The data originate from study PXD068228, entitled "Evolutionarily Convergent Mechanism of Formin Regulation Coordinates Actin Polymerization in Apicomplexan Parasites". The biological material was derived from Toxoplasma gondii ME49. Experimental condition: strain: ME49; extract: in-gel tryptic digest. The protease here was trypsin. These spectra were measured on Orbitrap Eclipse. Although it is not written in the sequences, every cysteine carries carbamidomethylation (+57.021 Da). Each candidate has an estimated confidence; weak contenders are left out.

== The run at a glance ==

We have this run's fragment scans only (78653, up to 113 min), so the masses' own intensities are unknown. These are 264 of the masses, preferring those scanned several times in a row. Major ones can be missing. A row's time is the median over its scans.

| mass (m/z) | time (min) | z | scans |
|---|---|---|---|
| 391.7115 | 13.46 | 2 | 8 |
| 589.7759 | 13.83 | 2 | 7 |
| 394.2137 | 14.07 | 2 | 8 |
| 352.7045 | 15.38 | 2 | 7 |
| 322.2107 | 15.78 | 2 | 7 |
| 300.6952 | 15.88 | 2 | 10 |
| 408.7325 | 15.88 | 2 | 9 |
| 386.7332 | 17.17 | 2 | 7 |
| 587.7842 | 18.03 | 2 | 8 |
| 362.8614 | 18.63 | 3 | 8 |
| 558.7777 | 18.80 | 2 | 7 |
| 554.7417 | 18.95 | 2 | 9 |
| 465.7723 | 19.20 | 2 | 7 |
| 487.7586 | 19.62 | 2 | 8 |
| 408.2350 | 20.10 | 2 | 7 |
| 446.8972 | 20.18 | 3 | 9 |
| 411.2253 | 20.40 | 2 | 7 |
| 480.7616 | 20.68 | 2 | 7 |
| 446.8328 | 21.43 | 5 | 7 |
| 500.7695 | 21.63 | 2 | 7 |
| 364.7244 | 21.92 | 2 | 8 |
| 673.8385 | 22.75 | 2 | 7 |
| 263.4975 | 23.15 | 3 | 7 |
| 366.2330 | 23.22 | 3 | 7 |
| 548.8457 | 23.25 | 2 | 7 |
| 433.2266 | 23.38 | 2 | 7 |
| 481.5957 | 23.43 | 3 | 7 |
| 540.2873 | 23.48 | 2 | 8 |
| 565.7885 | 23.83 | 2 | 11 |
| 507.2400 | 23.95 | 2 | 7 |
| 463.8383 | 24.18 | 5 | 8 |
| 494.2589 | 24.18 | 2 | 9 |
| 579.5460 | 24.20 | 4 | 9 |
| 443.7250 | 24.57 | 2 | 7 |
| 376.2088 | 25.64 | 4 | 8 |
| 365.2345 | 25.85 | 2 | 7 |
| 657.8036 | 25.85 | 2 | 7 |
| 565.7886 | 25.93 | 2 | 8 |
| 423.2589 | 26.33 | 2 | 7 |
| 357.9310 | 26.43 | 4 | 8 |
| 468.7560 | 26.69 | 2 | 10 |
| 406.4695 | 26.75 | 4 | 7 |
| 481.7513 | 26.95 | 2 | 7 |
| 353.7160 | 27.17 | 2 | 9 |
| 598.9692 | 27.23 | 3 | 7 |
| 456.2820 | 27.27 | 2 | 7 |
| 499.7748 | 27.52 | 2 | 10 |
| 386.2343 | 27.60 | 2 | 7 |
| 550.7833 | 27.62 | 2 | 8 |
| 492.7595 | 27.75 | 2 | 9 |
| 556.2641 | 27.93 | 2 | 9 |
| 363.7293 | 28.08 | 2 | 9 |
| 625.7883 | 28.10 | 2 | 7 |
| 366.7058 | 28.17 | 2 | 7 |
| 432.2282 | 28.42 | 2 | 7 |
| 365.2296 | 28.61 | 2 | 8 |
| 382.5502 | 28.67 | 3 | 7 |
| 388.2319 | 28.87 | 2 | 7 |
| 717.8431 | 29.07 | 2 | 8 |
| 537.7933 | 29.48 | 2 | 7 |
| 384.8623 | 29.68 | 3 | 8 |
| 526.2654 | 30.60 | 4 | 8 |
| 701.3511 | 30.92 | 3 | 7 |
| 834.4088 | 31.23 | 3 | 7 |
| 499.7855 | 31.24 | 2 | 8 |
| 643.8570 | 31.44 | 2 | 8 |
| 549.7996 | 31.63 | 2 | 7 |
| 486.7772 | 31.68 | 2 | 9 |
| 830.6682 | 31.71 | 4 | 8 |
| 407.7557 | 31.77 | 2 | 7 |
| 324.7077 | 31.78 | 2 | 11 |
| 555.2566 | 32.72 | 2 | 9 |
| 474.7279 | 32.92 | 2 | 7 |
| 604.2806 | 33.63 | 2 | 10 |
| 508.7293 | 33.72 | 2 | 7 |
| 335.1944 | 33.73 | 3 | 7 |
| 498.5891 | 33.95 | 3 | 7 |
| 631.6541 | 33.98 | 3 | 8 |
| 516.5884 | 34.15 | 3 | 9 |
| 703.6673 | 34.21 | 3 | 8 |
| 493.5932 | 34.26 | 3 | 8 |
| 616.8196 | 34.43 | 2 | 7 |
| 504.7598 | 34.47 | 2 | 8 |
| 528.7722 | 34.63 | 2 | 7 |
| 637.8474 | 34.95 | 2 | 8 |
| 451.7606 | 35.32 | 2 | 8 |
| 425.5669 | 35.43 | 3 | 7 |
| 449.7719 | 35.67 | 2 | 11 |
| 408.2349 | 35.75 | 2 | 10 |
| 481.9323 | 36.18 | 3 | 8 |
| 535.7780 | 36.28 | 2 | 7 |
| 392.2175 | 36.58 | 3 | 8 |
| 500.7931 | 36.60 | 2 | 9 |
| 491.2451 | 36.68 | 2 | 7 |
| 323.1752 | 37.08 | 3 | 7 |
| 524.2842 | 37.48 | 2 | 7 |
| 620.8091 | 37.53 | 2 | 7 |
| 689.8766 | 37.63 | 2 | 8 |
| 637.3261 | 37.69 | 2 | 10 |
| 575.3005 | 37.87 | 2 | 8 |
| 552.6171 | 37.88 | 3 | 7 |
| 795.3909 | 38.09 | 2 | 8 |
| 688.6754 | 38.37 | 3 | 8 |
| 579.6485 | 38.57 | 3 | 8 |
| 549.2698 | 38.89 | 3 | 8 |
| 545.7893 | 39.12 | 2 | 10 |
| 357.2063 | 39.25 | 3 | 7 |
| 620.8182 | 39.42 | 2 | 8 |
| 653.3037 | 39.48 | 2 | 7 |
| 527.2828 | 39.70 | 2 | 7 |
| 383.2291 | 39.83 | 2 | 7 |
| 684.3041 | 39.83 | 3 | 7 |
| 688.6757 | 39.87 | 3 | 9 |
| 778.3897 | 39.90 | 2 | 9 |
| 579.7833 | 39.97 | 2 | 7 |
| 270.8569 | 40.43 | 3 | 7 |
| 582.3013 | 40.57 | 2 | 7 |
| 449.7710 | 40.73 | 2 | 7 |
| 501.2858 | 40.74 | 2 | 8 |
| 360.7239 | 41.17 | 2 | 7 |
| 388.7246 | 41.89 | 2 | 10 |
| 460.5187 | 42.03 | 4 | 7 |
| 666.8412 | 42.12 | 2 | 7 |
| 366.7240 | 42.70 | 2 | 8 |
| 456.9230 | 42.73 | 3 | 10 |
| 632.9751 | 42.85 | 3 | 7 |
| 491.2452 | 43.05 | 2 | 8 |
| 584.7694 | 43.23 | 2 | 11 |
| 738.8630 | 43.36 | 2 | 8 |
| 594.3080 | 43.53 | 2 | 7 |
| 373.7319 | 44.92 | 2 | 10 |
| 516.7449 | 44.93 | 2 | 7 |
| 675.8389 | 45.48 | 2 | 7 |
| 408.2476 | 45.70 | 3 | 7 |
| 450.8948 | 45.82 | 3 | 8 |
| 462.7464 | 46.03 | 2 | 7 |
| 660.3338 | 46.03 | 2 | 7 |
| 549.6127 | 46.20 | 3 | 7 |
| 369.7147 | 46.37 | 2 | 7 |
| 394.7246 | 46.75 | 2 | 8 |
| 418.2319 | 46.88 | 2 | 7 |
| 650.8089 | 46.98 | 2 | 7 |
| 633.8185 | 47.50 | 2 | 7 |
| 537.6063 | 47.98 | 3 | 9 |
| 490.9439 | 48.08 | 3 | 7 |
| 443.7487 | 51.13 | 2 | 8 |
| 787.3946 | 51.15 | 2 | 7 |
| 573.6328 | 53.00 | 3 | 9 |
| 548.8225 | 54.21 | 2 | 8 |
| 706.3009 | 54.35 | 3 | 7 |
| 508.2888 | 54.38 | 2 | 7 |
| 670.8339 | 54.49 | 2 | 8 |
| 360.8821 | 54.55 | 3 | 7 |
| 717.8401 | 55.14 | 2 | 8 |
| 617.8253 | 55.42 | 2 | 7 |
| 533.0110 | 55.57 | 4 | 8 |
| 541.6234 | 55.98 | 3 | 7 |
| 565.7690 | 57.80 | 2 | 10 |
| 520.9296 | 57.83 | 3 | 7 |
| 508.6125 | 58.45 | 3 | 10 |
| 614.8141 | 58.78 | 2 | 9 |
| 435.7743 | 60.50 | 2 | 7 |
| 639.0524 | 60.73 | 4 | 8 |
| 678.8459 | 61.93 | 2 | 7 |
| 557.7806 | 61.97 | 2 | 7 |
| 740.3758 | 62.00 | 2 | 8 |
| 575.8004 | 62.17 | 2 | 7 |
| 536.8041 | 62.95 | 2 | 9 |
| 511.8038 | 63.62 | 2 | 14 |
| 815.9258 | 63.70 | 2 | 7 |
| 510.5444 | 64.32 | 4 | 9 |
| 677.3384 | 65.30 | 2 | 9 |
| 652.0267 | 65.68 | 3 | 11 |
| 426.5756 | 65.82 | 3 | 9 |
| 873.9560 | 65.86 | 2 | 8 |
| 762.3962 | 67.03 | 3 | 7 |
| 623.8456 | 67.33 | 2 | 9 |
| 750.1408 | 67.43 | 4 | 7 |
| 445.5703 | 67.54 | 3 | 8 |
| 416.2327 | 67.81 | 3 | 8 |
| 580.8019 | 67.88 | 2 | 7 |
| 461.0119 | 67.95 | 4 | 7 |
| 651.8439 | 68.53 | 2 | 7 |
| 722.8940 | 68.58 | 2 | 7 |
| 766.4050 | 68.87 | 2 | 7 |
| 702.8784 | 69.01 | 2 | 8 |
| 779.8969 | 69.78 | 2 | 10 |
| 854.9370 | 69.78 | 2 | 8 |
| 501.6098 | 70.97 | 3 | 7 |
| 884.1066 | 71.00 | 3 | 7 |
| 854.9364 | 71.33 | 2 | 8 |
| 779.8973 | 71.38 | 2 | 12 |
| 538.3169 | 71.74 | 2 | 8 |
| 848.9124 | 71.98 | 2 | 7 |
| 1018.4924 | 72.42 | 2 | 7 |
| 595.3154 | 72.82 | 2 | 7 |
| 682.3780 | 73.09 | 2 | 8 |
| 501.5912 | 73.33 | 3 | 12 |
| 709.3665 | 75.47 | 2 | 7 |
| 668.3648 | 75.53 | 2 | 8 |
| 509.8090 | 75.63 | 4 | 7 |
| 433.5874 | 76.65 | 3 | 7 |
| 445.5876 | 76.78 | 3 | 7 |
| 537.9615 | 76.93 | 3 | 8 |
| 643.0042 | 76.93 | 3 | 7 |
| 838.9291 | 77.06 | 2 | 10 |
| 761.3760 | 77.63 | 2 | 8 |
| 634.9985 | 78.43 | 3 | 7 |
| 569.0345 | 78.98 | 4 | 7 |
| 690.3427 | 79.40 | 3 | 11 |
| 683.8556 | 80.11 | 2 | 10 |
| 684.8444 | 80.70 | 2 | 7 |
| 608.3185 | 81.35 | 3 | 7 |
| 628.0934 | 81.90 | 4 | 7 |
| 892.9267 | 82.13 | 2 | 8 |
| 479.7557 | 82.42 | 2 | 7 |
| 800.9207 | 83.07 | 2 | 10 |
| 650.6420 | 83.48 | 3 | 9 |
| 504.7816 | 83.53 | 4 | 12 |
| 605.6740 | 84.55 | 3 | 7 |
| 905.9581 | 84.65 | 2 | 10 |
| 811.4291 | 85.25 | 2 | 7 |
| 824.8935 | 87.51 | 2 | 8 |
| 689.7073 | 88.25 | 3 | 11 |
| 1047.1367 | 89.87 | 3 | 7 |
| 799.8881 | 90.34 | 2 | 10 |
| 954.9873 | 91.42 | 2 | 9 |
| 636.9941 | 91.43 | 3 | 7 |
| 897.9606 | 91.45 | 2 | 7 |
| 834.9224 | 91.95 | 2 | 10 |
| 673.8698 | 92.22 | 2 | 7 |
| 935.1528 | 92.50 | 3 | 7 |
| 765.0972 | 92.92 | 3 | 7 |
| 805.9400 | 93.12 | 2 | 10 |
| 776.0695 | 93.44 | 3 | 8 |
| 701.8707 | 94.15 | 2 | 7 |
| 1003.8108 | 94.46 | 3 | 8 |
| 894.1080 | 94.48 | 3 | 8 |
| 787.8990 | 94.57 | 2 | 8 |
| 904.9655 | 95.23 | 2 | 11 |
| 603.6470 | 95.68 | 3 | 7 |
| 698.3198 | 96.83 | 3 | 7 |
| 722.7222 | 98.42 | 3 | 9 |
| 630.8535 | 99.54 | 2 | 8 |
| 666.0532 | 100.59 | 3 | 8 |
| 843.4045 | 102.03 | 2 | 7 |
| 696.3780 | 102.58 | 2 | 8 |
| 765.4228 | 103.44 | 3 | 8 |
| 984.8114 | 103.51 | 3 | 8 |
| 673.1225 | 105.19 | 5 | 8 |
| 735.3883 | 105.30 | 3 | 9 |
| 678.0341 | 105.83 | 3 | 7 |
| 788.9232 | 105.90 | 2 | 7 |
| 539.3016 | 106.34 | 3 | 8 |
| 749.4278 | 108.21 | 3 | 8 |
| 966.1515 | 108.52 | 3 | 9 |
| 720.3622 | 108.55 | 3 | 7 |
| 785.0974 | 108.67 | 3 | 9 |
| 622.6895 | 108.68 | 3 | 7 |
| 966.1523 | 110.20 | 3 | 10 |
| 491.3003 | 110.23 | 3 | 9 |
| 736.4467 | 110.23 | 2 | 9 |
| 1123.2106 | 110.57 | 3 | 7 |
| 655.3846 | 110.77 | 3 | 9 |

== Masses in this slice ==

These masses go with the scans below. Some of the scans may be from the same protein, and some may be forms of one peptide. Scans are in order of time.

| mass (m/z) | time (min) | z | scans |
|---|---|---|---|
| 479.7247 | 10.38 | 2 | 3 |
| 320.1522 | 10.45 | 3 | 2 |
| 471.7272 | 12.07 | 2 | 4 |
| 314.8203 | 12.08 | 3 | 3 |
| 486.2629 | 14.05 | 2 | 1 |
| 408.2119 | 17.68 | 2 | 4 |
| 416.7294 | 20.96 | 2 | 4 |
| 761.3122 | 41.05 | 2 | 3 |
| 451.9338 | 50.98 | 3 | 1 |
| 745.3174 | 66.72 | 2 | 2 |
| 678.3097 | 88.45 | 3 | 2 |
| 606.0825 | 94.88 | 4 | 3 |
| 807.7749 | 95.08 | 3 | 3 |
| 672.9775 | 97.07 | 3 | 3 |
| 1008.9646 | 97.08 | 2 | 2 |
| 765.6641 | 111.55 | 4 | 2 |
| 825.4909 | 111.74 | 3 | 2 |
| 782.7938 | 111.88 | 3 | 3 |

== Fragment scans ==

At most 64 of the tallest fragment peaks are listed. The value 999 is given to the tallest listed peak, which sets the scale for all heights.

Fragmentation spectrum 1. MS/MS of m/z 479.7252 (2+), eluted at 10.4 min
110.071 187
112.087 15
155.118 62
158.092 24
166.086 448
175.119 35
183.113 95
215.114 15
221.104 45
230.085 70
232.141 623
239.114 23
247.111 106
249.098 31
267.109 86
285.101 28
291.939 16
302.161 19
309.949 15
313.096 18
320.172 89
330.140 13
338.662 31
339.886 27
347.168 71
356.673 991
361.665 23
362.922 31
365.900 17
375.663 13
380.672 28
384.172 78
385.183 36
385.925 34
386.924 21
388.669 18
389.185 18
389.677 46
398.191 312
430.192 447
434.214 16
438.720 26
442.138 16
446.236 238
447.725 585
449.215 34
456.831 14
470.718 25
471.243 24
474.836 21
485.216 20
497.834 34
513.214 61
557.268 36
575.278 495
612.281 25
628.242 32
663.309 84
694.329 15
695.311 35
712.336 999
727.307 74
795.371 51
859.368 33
What each peak is: imm. H 110.071; imm. R-NH3 112.087; y1-NH3 158.092; y1 175.119; b2-CH4SO 183.113; y2-NH3 215.114; y2 232.141; HE-CO internal 239.114; b2 247.111; HE-H2O internal 249.098; HE internal 267.109; M[+15.9949]H internal 285.101; b3-CH4SO 320.172; y3-NH3 330.140; y3 347.168; y6++ 356.673; b3 384.172; y7-CH4SO++ 398.191; y7++ 430.192; y4 446.236; p-CH4SO++ 447.725; b4-CH4SO 449.215; p-H2O++ 470.718; a4 485.216; b4 513.214; y5-H2O 557.268; y5 575.278; b5 612.281; b6-CH4SO 663.309; y6-H2O 694.329; y6-NH3 695.311; y6 712.336; b6 727.307; y7-CH4SO 795.371; y7 859.368
Candidate: VM[+15.9949]HEVDGR
Confidence: confident
From: GAP40 protein (GAP40, A0A125YP06)

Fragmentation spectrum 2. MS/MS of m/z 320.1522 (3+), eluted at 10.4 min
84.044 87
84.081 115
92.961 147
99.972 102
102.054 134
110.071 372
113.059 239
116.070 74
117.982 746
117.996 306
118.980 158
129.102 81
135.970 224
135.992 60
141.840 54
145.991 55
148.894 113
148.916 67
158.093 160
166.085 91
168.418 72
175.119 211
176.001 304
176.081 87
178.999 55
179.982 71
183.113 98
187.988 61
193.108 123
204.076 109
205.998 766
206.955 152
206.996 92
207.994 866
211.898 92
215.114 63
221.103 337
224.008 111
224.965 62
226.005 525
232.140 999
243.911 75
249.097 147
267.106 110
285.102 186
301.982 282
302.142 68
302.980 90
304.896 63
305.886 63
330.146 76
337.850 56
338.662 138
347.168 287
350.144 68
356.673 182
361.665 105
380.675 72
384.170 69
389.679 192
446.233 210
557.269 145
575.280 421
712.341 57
The same neutral mass as scan 1, at another charge and at about the same time. Recurring here: that scan's b3, y1, y2, y3, y4, y5, y6 and y6++.
What each peak is: imm. E-H2O 84.044; imm. E 102.054; imm. H 110.071; y1-NH3 158.093; y1 175.119; b2-CH4SO 183.113; y2-NH3 215.114; y2 232.140; y3 347.168; y6++ 356.673; b3 384.170; y4 446.233; y5-H2O 557.269; y5 575.280; y6 712.341
Candidate: VM[+15.9949]HEVDGR
Confidence: confident
From: GAP40 protein (GAP40, A0A125YP06)

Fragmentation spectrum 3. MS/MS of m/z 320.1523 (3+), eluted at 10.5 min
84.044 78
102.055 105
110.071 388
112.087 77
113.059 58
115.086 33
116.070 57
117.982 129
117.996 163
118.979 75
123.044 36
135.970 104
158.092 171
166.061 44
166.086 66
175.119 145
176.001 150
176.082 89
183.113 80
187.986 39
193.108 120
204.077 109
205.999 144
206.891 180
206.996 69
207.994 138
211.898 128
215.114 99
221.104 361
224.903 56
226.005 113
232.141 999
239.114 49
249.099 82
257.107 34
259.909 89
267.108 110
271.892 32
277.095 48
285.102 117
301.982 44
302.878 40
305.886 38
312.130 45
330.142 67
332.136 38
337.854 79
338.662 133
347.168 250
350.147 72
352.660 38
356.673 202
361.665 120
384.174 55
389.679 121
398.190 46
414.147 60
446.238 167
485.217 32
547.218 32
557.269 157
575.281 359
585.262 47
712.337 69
Same precursor as scan 2 and at about the same time. Recurring here: scan 2's b3, y1, y2, y3, y4, y5, y6 and y6++.
What each peak is: imm. E-H2O 84.044; imm. E 102.055; imm. H 110.071; imm. R-NH3 112.087; y1-NH3 158.092; y1 175.119; b2-CH4SO 183.113; y2-NH3 215.114; y2 232.141; HE-CO internal 239.114; HE-H2O internal 249.099; b4++ 257.107; HE internal 267.108; M[+15.9949]H internal 285.102; y3-NH3 330.142; y3 347.168; y6++ 356.673; b3 384.174; M[+15.9949]HE internal 414.147; y4 446.238; y5-H2O 557.269; y5 575.281; y6 712.337
Candidate: VM[+15.9949]HEVDGR
Confidence: confident
From: GAP40 protein (GAP40, A0A125YP06)

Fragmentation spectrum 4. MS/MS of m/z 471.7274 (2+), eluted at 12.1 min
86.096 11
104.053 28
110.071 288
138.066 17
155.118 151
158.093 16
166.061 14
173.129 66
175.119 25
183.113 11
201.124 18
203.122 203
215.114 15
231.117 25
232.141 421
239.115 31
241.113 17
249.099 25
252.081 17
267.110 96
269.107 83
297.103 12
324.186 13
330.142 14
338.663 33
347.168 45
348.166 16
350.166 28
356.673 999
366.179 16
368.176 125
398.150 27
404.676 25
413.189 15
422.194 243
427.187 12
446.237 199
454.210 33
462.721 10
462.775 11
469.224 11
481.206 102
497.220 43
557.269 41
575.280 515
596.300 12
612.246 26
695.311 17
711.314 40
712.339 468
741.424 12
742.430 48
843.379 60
Compared with scan 2, the neutral mass is about 15.99 Da lighter. Recurring here: that scan's y1, y2, y3, y4, y5, y6 and y6++. Shifted by that mass: scan 2's b3 to 368.176.
What each peak is: imm. M 104.053; imm. H 110.071; y1-NH3 158.093; y1 175.119; a2 203.122; y2-NH3 215.114; b2 231.117; y2 232.141; HE-CO internal 239.115; MH-CO internal 241.113; HE-H2O internal 249.099; HE internal 267.110; MH internal 269.107; y3-NH3 330.142; y3 347.168; HEV-H2O internal 348.166; b3-H2O 350.166; y6++ 356.673; HEV internal 366.179; b3 368.176; MHE internal 398.150; y7-H2O++ 413.189; y7++ 422.194; y4 446.237; p-H2O++ 462.721; a4 469.224; HEVD internal 481.206; b4 497.220; y5-H2O 557.269; y5 575.280; y6-NH3 695.311; b6 711.314; y6 712.339; y7 843.379
Candidate: VMHEVDGR
Confidence: confident
From: GAP40 protein (GAP40, A0A125YP06)

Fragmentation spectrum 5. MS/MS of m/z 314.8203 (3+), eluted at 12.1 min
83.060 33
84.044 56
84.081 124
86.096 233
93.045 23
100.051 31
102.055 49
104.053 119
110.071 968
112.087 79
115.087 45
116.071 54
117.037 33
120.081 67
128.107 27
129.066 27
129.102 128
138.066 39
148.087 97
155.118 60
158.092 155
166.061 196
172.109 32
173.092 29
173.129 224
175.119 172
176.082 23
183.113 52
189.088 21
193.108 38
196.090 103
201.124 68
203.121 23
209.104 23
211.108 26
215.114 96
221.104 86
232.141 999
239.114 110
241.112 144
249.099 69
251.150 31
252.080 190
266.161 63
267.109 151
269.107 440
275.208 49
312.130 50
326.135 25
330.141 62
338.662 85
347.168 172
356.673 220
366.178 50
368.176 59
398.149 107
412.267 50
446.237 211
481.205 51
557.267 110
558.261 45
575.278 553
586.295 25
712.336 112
The same neutral mass as scan 4, at another charge and at about the same time. The peaks in common include that scan's b3, y1, y2, y3, y4, y5, y6 and y6++.
What each peak is: imm. E-H2O 84.044; imm. E 102.055; imm. M 104.053; imm. H 110.071; imm. R-NH3 112.087; y1-NH3 158.092; y1 175.119; a2 203.121; y2-NH3 215.114; y2 232.141; HE-CO internal 239.114; MH-CO internal 241.112; HE-H2O internal 249.099; HE internal 267.109; MH internal 269.107; y3-NH3 330.141; y3 347.168; y6++ 356.673; HEV internal 366.178; b3 368.176; MHE internal 398.149; y4 446.237; HEVD internal 481.205; y5-H2O 557.267; y5 575.278; y6 712.336
Candidate: VMHEVDGR
Confidence: confident
From: GAP40 protein (GAP40, A0A125YP06)

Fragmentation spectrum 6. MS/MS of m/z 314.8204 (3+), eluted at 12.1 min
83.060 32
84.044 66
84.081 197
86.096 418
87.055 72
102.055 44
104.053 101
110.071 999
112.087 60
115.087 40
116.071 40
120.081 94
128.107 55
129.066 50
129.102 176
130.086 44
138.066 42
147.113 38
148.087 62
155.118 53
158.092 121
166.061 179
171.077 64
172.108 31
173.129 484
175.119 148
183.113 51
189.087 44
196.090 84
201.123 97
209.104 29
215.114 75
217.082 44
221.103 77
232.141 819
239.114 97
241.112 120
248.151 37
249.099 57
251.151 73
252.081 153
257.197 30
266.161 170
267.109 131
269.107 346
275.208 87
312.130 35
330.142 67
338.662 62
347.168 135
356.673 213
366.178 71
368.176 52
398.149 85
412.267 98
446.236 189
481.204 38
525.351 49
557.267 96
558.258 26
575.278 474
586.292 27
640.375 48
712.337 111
Same precursor as scan 5 and at about the same time. The peaks in common include scan 5's b3, y1, y2, y3, y4, y5, y6 and y6++.
What each peak is: imm. E-H2O 84.044; imm. E 102.055; imm. M 104.053; imm. H 110.071; imm. R-NH3 112.087; y1-NH3 158.092; y1 175.119; y2-NH3 215.114; y2 232.141; HE-CO internal 239.114; MH-CO internal 241.112; HE-H2O internal 249.099; HE internal 267.109; MH internal 269.107; y3-NH3 330.142; y3 347.168; y6++ 356.673; HEV internal 366.178; b3 368.176; MHE internal 398.149; y4 446.236; HEVD internal 481.204; y5-H2O 557.267; y5-NH3 558.258; y5 575.278; y6 712.337
Candidate: VMHEVDGR
Confidence: confident
From: GAP40 protein (GAP40, A0A125YP06)

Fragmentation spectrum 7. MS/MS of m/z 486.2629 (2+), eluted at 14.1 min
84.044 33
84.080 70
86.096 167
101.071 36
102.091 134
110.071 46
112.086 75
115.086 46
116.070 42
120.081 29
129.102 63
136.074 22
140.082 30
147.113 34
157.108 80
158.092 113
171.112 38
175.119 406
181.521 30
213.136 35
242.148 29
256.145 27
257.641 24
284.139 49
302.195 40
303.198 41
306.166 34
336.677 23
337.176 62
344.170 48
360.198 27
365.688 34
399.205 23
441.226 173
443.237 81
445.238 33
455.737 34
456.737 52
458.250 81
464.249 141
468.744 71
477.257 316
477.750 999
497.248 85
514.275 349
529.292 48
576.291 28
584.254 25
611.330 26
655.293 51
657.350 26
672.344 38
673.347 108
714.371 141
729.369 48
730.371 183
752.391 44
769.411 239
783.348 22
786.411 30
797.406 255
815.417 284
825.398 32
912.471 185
What each peak is: imm. Q-NH3 84.044; imm. Q 101.071; imm. R-NH3 112.086; y1-H2O 157.108; y1-NH3 158.092; y1 175.119; PW-CO internal 256.145; b5++ 257.641; PW internal 284.139; b6++ 306.166; y2-NH3 344.170; b7++ 399.205; y3-NH3 441.226; b4 443.237; y3 458.250; p-H2O++ 477.257; p-NH3++ 477.750; b5-NH3 497.248; b5 514.275; y4 529.292; b6 611.330; y5 657.350; y6 714.371; a7 769.411; b7 797.406; y7 815.417
Candidate: RTGQAPWR
Confidence: confident
From: GAP40 protein (GAP40, A0A125YP06)

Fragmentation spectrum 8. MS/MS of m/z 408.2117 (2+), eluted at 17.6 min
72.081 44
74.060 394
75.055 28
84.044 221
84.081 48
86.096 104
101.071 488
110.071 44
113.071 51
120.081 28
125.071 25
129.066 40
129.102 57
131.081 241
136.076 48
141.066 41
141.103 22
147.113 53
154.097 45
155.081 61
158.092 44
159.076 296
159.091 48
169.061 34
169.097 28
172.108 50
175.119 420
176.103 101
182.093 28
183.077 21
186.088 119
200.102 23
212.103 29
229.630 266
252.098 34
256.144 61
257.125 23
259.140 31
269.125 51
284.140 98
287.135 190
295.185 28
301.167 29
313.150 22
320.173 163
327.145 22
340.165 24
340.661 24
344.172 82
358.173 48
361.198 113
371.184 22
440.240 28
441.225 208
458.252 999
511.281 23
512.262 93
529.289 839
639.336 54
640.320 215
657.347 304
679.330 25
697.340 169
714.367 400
Compared with scan 7, this peptide measures about 156.10 Da lighter. Shared peaks include scan 7's y1, y3, y4, y5 and y6. Shifted by that mass: that scan's b4 to 287.135 (b3 here), b5 to 358.173 (b4 here).
What each peak is: a1 74.060; imm. Q-NH3 84.044; imm. Q 101.071; a2 131.081; b2-H2O 141.066; AP-CO internal 141.103; y1-NH3 158.092; b2 159.076; imm. W 159.091; AP internal 169.097; QA-CO internal 172.108; y1 175.119; GQ internal 186.088; QA internal 200.102; PW-CO internal 256.144; GQA internal 257.125; a3 259.140; b3-H2O 269.125; PW internal 284.140; b3 287.135; b4-H2O 340.165; y2-NH3 344.172; b4 358.173; y2 361.198; y3-H2O 440.240; y3-NH3 441.225; y3 458.252; y4-H2O 511.281; y4-NH3 512.262; y4 529.289; y5-NH3 640.320; y5 657.347; y6-NH3 697.340; y6 714.367
Candidate: TGQAPWR
Confidence: confident
From: GAP40 protein (GAP40, A0A125YP06)

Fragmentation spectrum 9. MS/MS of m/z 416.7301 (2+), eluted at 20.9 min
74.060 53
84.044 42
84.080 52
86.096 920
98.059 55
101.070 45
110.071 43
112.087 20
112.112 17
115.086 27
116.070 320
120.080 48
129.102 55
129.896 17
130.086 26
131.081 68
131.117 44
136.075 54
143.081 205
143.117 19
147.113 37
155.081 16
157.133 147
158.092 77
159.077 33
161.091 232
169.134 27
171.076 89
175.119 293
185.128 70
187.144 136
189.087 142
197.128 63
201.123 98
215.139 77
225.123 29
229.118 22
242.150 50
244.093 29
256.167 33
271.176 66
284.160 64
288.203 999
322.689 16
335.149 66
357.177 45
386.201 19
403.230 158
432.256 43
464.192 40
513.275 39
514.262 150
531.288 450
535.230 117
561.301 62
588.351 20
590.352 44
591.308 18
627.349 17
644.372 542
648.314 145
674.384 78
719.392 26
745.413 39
What each peak is: imm. T 74.060; imm. Q-NH3 84.044; imm. L/I 86.096; imm. Q 101.070; imm. R-NH3 112.087; y1-NH3 158.092; a2 161.091; b2-H2O 171.076; y1 175.119; TL-CO internal 187.144; b2 189.087; TL-H2O internal 197.128; DI-CO internal 201.123; TL internal 215.139; DI internal 229.118; LQ internal 242.150; QD internal 244.093; y2-NH3 271.176; b3-H2O 284.160; y2 288.203; y5++ 322.689; LQD internal 357.177; y3-NH3 386.201; y3 403.230; y4-H2O 513.275; y4-NH3 514.262; y4 531.288; y5-NH3 627.349; y5 644.372; y6 745.413
Candidate: STLQDIR
Confidence: confident
From: GAP40 protein (GAP40, A0A125YP06)

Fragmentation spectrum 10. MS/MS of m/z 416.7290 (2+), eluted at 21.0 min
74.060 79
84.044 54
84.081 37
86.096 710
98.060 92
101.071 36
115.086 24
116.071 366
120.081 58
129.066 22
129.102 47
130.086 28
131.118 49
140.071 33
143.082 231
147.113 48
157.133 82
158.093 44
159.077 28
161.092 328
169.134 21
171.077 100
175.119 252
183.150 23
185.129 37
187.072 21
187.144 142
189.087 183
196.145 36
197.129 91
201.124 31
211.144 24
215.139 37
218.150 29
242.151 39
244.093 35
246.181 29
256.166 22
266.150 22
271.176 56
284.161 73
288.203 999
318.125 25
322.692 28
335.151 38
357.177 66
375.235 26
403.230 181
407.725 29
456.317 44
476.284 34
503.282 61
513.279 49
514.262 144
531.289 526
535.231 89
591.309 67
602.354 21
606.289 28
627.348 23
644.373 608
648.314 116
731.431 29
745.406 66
Same precursor as scan 9 and at about the same time. The peaks in common include scan 9's b2, y1, y2, y3, y4, y5 and y5++.
What each peak is: imm. T 74.060; imm. Q-NH3 84.044; imm. L/I 86.096; imm. Q 101.071; y1-NH3 158.093; a2 161.092; b2-H2O 171.077; y1 175.119; TL-CO internal 187.144; b2 189.087; TL-H2O internal 197.129; TL internal 215.139; LQ internal 242.151; QD internal 244.093; y4++ 266.150; y2-NH3 271.176; b3-H2O 284.161; y2 288.203; y5++ 322.692; LQD internal 357.177; y3 403.230; p-H2O++ 407.725; y4-H2O 513.279; y4-NH3 514.262; y4 531.289; y5-NH3 627.348; y5 644.373
Candidate: STLQDIR
Confidence: confident
From: GAP40 protein (GAP40, A0A125YP06)

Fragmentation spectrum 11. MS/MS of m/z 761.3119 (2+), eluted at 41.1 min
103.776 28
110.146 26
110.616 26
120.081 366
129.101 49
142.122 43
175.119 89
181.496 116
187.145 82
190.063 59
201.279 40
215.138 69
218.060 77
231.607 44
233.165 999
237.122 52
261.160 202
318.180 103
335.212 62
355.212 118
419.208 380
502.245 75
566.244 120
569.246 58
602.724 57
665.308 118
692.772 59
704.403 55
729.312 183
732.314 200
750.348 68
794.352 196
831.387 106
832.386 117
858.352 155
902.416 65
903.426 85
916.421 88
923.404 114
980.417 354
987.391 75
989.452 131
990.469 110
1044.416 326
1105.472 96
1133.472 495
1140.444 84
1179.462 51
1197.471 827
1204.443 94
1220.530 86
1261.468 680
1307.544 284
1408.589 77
What each peak is: imm. F 120.081; y1 175.119; GC internal 218.060; a2 233.165; b2 261.160; b3 318.180; y3-CH4SO 355.212; y3 419.208; y4-CH4SO 502.245; y4 566.244; y9++ 602.724; y5-CH4SO 665.308; y5 729.312; y6-CH4SO 794.352; y6 858.352; y8-CH4SO 980.417; y7 987.391; y8 1044.416; y9-CH4SO 1140.444; y10-CH4SO 1197.471; y9 1204.443; y10 1261.468
Candidate: FIGCGEEYM[+15.9949]PM[+15.9949]R
Confidence: confident
From: GAP40 protein (GAP40, A0A125YP06)

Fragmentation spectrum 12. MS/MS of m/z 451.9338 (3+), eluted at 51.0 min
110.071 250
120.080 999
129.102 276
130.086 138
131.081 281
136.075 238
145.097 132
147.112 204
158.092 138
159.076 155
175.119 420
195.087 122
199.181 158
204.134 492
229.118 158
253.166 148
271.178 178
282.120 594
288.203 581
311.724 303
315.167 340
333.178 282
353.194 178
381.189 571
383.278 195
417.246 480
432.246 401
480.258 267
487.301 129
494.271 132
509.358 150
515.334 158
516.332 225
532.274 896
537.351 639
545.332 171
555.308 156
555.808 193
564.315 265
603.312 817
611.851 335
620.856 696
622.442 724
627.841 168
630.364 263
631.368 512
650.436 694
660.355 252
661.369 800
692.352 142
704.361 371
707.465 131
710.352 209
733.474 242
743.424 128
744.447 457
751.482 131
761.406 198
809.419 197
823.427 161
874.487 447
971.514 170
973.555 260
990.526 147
What each peak is: y1-NH3 158.092; y1 175.119; a2 199.181; b3 383.278; y9-H2O++ 555.308; y9-NH3++ 555.808; y9++ 564.315; y10-H2O++ 611.851; y10++ 620.856; y8 971.514
Candidate: LIRRTGQAPWR
Confidence: fairly confident
From: GAP40 protein (GAP40, A0A125YP06)

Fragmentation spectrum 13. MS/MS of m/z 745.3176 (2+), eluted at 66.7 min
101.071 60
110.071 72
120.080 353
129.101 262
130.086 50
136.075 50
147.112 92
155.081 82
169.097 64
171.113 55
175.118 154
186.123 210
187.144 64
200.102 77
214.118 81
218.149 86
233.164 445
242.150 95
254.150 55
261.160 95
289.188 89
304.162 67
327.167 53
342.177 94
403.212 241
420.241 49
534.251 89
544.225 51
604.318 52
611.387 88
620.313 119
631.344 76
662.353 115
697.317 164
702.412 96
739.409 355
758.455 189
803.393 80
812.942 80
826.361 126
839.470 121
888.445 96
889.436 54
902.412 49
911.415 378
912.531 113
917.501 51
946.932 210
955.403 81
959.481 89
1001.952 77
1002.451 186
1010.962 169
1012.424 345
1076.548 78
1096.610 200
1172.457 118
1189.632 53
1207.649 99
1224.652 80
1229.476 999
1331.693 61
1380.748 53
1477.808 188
Compared with scan 11, this peptide measures about 31.99 Da lighter. Recurring here: scan 11's b2 and y1. Moved by the same mass: that scan's y4 to 534.251, y5 to 697.317, y6 to 826.361, y7 to 955.403, y8 to 1012.424.
What each peak is: imm. F 120.080; imm. Y 136.075; y1 175.118; a2 233.164; b2 261.160; y3 403.212; y4 534.251; y5 697.317; y6 826.361; y7 955.403; y8 1012.424; y9 1172.457; y10 1229.476
Candidate: FIGCGEEYMPMR
Confidence: confident
From: GAP40 protein (GAP40, A0A125YP06)

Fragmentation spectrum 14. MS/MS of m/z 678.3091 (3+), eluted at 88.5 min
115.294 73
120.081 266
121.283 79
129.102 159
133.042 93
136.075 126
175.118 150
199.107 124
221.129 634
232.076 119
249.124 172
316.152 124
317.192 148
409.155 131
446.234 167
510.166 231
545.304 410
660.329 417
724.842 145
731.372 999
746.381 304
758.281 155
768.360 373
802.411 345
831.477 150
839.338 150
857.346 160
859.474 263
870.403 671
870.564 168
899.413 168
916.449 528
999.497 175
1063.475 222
What each peak is: imm. F 120.081; imm. C(cam) 133.042; imm. Y 136.075; y1 175.118; a2 221.129; CA internal 232.076; b2 249.124; y3 317.192; b3 409.155; y4 446.234; CAYD internal 510.166; y5 545.304; y6 660.329; y7 731.372; b6 758.281; y14-H2O++ 768.360; y8 802.411; b7-H2O 839.338; b7 857.346; y9-NH3 899.413; y9 916.449; y10 1063.475
Candidate: TFCAYDVIM[+15.9949]NAADVEAAR
Confidence: confident
From: GAP40 protein (GAP40, A0A125YP06)

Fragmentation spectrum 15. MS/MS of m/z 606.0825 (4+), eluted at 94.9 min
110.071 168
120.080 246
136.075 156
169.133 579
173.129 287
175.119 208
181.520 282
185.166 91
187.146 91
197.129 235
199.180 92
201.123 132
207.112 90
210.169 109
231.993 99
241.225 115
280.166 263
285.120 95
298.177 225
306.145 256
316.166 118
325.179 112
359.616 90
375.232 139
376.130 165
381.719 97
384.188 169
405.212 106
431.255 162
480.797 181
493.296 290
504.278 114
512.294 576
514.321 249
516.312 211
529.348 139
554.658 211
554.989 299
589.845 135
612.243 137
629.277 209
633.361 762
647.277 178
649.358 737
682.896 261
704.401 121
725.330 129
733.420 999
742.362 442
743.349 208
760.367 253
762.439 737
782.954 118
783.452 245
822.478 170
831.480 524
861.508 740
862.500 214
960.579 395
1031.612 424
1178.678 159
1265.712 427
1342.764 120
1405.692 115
What each peak is: imm. H 110.071; imm. F 120.080; PV-CO internal 169.133; VT-CO internal 173.129; y1 175.119; PV internal 197.129; VT internal 201.123; PVT-H2O internal 280.166; PVT internal 298.177; SFA internal 306.145; y5++ 325.179; y3 375.232; b3 376.130; y6++ 381.719; VSFA internal 405.212; y7++ 431.255; y8++ 480.797; y4 512.294; y9++ 516.312; y15+++ 554.658; y15+++ M+1 554.989; y10++ 589.845; b6-H2O 629.277; y11++ 633.361; b6 647.277; y5 649.358; y12++ 682.896; y13++ 733.420; b7-H2O 742.362; b7-NH3 743.349; b7 760.367; y6 762.439; y14++ 782.954; y15-H2O++ 822.478; y15++ 831.480; y7 861.508; y8 960.579; y9 1031.612; y10 1178.678; y11 1265.712
Candidate: TNCVATLPVTVSFAVVLHHVTR
Confidence: confident
From: GAP40 protein (GAP40, A0A125YP06)

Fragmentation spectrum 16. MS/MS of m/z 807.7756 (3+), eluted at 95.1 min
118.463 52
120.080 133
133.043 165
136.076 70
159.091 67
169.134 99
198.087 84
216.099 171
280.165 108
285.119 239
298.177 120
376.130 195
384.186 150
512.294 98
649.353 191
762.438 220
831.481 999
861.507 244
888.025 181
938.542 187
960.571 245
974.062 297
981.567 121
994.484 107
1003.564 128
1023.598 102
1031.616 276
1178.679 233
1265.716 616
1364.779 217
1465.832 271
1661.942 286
The same neutral mass as scan 15, in a different charge state and at about the same time. The peaks in common include scan 15's y5, y6, y7, y8, y9, y10, y11 and y15++.
What each peak is: imm. F 120.080; imm. C(cam) 133.043; b2-H2O 198.087; b2 216.099; PVT-H2O internal 280.165; PVT internal 298.177; b3 376.130; y4 512.294; y5 649.353; y6 762.438; y15++ 831.481; y7 861.507; y16++ 888.025; y17++ 938.542; y8 960.571; y18++ 974.062; y19++ 1023.598; y9 1031.616; y10 1178.679; y11 1265.716; y12 1364.779; y13 1465.832; y15 1661.942
Candidate: TNCVATLPVTVSFAVVLHHVTR
Confidence: confident
From: GAP40 protein (GAP40, A0A125YP06)

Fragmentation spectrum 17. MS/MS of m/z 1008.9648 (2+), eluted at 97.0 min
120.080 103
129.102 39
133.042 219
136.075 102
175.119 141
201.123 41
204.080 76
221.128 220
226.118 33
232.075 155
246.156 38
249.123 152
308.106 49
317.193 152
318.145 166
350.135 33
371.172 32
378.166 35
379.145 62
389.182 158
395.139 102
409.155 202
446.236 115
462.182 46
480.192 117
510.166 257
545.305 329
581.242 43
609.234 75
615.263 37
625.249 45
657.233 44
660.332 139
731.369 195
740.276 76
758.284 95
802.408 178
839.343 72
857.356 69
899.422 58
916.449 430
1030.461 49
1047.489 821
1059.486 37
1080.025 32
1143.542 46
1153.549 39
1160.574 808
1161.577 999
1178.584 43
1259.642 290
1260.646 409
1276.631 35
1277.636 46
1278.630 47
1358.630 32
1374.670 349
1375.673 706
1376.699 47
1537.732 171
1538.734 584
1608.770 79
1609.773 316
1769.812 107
Relative to scan 14, the neutral mass is about 15.99 Da lighter. The peaks in common include that scan's y1, y3, y4, y5, y6, y7, y8 and y9. Shifted by that mass: scan 14's y10 to 1047.489.
What each peak is: imm. F 120.080; imm. C(cam) 133.042; imm. Y 136.075; y1 175.119; CA-CO internal 204.080; a2 221.128; CA internal 232.075; y2 246.156; b2 249.123; FC internal 308.106; y3 317.193; AYD internal 350.135; YDV internal 378.166; FCA internal 379.145; CAY internal 395.139; b3 409.155; y4 446.236; b4-H2O 462.182; b4 480.192; CAYD internal 510.166; y5 545.305; b5-H2O 625.249; y6 660.332; y7 731.369; b6-H2O 740.276; b6 758.284; y8 802.408; b7-H2O 839.343; b7 857.356; y9-NH3 899.422; y9 916.449; y10-NH3 1030.461; y10 1047.489; y11-NH3 1143.542; y11 1160.574; y11 M+1 1161.577; y12 1259.642; y12 M+1 1260.646; y13 1374.670; y14 1537.732; y15 1608.770
Candidate: TFCAYDVIMNAADVEAAR
Confidence: confident
From: GAP40 protein (GAP40, A0A125YP06)

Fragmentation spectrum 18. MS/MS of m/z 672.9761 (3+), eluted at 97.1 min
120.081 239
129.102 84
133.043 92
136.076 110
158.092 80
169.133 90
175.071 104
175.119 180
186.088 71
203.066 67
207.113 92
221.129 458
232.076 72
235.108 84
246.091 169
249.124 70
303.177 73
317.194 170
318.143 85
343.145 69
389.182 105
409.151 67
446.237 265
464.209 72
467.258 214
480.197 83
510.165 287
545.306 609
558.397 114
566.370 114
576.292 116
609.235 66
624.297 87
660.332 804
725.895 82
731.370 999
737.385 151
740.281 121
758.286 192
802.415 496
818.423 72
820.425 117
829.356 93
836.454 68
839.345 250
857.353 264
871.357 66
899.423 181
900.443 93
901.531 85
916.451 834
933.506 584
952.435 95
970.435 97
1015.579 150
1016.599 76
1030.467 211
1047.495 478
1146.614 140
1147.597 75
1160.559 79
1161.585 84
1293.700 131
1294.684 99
The same neutral mass as scan 17, in a different charge state and at about the same time. Recurring here: that scan's y3, y4, y5, y6, y7, y8, y9 and y10.
What each peak is: imm. F 120.081; imm. C(cam) 133.043; imm. Y 136.076; y1-NH3 158.092; y1 175.119; NA internal 186.088; AY-CO internal 207.113; a2 221.129; CA internal 232.076; AY internal 235.108; MN internal 246.091; b2 249.124; y3 317.194; b3 409.151; y4 446.237; b4 480.197; CAYD internal 510.165; y5 545.306; y6 660.332; y7 731.370; b6-H2O 740.281; b6 758.286; y8 802.415; a7 829.356; b7-H2O 839.345; b7 857.353; y9-NH3 899.423; y9 916.451; b8-H2O 952.435; b8 970.435; y10-NH3 1030.467; y10 1047.495
Candidate: TFCAYDVIMNAADVEAAR
Confidence: confident
From: GAP40 protein (GAP40, A0A125YP06)

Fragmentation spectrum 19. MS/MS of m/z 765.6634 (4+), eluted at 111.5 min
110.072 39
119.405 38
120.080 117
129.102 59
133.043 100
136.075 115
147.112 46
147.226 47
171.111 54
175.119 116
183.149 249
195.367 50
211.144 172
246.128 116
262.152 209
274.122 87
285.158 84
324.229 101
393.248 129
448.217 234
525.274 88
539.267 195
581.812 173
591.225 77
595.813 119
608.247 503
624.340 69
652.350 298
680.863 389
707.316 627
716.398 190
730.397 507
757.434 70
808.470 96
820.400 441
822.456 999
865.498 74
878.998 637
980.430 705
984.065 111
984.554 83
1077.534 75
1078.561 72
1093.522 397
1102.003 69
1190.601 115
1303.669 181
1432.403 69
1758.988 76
What each peak is: imm. H 110.072; imm. C(cam) 133.043; imm. Y 136.075; y1 175.119; LP-CO internal 183.149; LP internal 211.144; LC-CO internal 246.128; y2 262.152; LC internal 274.122; b3 285.158; LLP internal 324.229; y4 448.217; b9++ 539.267; y5-NH3 591.225; b10++ 595.813; y5 608.247; b11++ 652.350; b12++ 680.863; y6 707.316; b13++ 730.397; y7 820.400; b15++ 822.456; b16++ 878.998; y8 980.430; b18++ 984.065; b9 1077.534; y9 1093.522; b10 1190.601
Candidate: GNLLYNHQHIIGVALLPILCLVCGESR
Confidence: confident
From: GAP40 protein (GAP40, A0A125YP06)

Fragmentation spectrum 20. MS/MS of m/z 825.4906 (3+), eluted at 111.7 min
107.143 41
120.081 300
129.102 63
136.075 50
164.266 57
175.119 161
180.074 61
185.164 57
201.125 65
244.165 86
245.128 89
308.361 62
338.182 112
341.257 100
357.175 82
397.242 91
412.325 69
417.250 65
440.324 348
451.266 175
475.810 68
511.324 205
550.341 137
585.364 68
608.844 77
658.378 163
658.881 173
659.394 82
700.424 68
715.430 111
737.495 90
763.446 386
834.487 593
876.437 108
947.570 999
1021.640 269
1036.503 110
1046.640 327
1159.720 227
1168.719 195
What each peak is: imm. F 120.081; imm. Y 136.075; y1 175.119; SI internal 201.125; y2 338.182; b3 341.257; b4 440.324; y3 451.266; b9++ 475.810; b10++ 511.324; y4 550.341; b12++ 658.378; b12++ M+1 658.881; b7 737.495; y6 763.446; y7 834.487; y8 947.570; b10 1021.640; y9 1046.640; y10 1159.720; b11 1168.719
Candidate: KLVVPSIVNAFM[+15.9949]LVLANVVLYR
Confidence: confident
From: GAP40 protein (GAP40, A0A125YP06)

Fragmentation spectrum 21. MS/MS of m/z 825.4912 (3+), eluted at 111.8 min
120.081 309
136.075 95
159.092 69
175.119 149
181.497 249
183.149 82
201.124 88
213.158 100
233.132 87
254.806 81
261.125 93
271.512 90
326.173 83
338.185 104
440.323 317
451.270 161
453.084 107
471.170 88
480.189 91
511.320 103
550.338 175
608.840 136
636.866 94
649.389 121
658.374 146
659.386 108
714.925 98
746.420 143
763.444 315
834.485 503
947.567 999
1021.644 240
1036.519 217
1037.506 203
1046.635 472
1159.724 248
The same precursor as scan 20 and at about the same time. Shared peaks include that scan's y2, y3, y4, y6, y7, y8, y9 and y10.
What each peak is: imm. F 120.081; imm. Y 136.075; y1 175.119; SI internal 201.124; LV internal 213.158; M[+15.9949]L-CO internal 233.132; M[+15.9949]L internal 261.125; y2 338.185; b4 440.323; y3 451.270; NAFM[+15.9949] internal 480.189; b10++ 511.320; y4 550.338; b12++ 658.374; b13++ 714.925; y6-NH3 746.420; y6 763.444; y7 834.485; y8 947.567; b10 1021.644; y9 1046.635; y10 1159.724
Candidate: KLVVPSIVNAFM[+15.9949]LVLANVVLYR
Confidence: confident
From: GAP40 protein (GAP40, A0A125YP06)

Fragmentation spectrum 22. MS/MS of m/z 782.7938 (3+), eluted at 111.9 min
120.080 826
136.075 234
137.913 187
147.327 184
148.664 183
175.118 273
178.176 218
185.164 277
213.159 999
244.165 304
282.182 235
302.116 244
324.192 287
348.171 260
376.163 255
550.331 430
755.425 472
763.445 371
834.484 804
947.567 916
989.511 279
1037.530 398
Against scan 20, the neutral mass is about 128.09 Da lighter. Shared peaks include scan 20's y1, y4, y6, y7 and y8.
What each peak is: imm. F 120.080; imm. Y 136.075; y1 175.118; a2 185.164; b2 213.159; y4 550.331; y6 763.445; y7 834.484; y8 947.567
Candidate: LVVPSIVNAFM[+15.9949]LVLANVVLYR
Confidence: fairly confident
From: GAP40 protein (GAP40, A0A125YP06)

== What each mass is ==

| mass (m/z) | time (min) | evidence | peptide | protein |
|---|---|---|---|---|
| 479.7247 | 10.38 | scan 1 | VM[+15.9949]HEVDGR | GAP40 |
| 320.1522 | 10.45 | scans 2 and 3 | VM[+15.9949]HEVDGR | GAP40 |
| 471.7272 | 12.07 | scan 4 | VMHEVDGR | GAP40 |
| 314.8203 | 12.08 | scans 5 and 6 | VMHEVDGR | GAP40 |
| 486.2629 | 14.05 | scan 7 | RTGQAPWR | GAP40 |
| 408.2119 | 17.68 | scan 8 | TGQAPWR | GAP40 |
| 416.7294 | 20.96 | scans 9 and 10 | STLQDIR | GAP40 |
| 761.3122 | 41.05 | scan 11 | FIGCGEEYM[+15.9949]PM[+15.9949]R | GAP40 |
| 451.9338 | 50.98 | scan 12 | LIRRTGQAPWR | GAP40 |
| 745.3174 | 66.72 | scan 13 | FIGCGEEYMPMR | GAP40 |
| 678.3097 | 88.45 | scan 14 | TFCAYDVIM[+15.9949]NAADVEAAR | GAP40 |
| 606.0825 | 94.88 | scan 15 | TNCVATLPVTVSFAVVLHHVTR | GAP40 |
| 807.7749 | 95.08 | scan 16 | TNCVATLPVTVSFAVVLHHVTR | GAP40 |
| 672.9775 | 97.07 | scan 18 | TFCAYDVIMNAADVEAAR | GAP40 |
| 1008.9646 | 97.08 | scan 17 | TFCAYDVIMNAADVEAAR | GAP40 |
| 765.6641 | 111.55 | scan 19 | GNLLYNHQHIIGVALLPILCLVCGESR | GAP40 |
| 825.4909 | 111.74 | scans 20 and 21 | KLVVPSIVNAFM[+15.9949]LVLANVVLYR | GAP40 |
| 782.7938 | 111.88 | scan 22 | LVVPSIVNAFM[+15.9949]LVLANVVLYR | GAP40 |

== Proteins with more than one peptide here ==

- Scans 1, 2, 3, 4, 5, 6, 7, 8, 9, 10, 11, 12, 13, 14, 15, 16, 17, 18, 19, 20, 21 and 22: 11 peptides of GAP40 protein (GAP40, A0A125YP06). These scans cover residues 2-8, 96-151, 198-232, 270-280 and 316-333 of its 385 residues.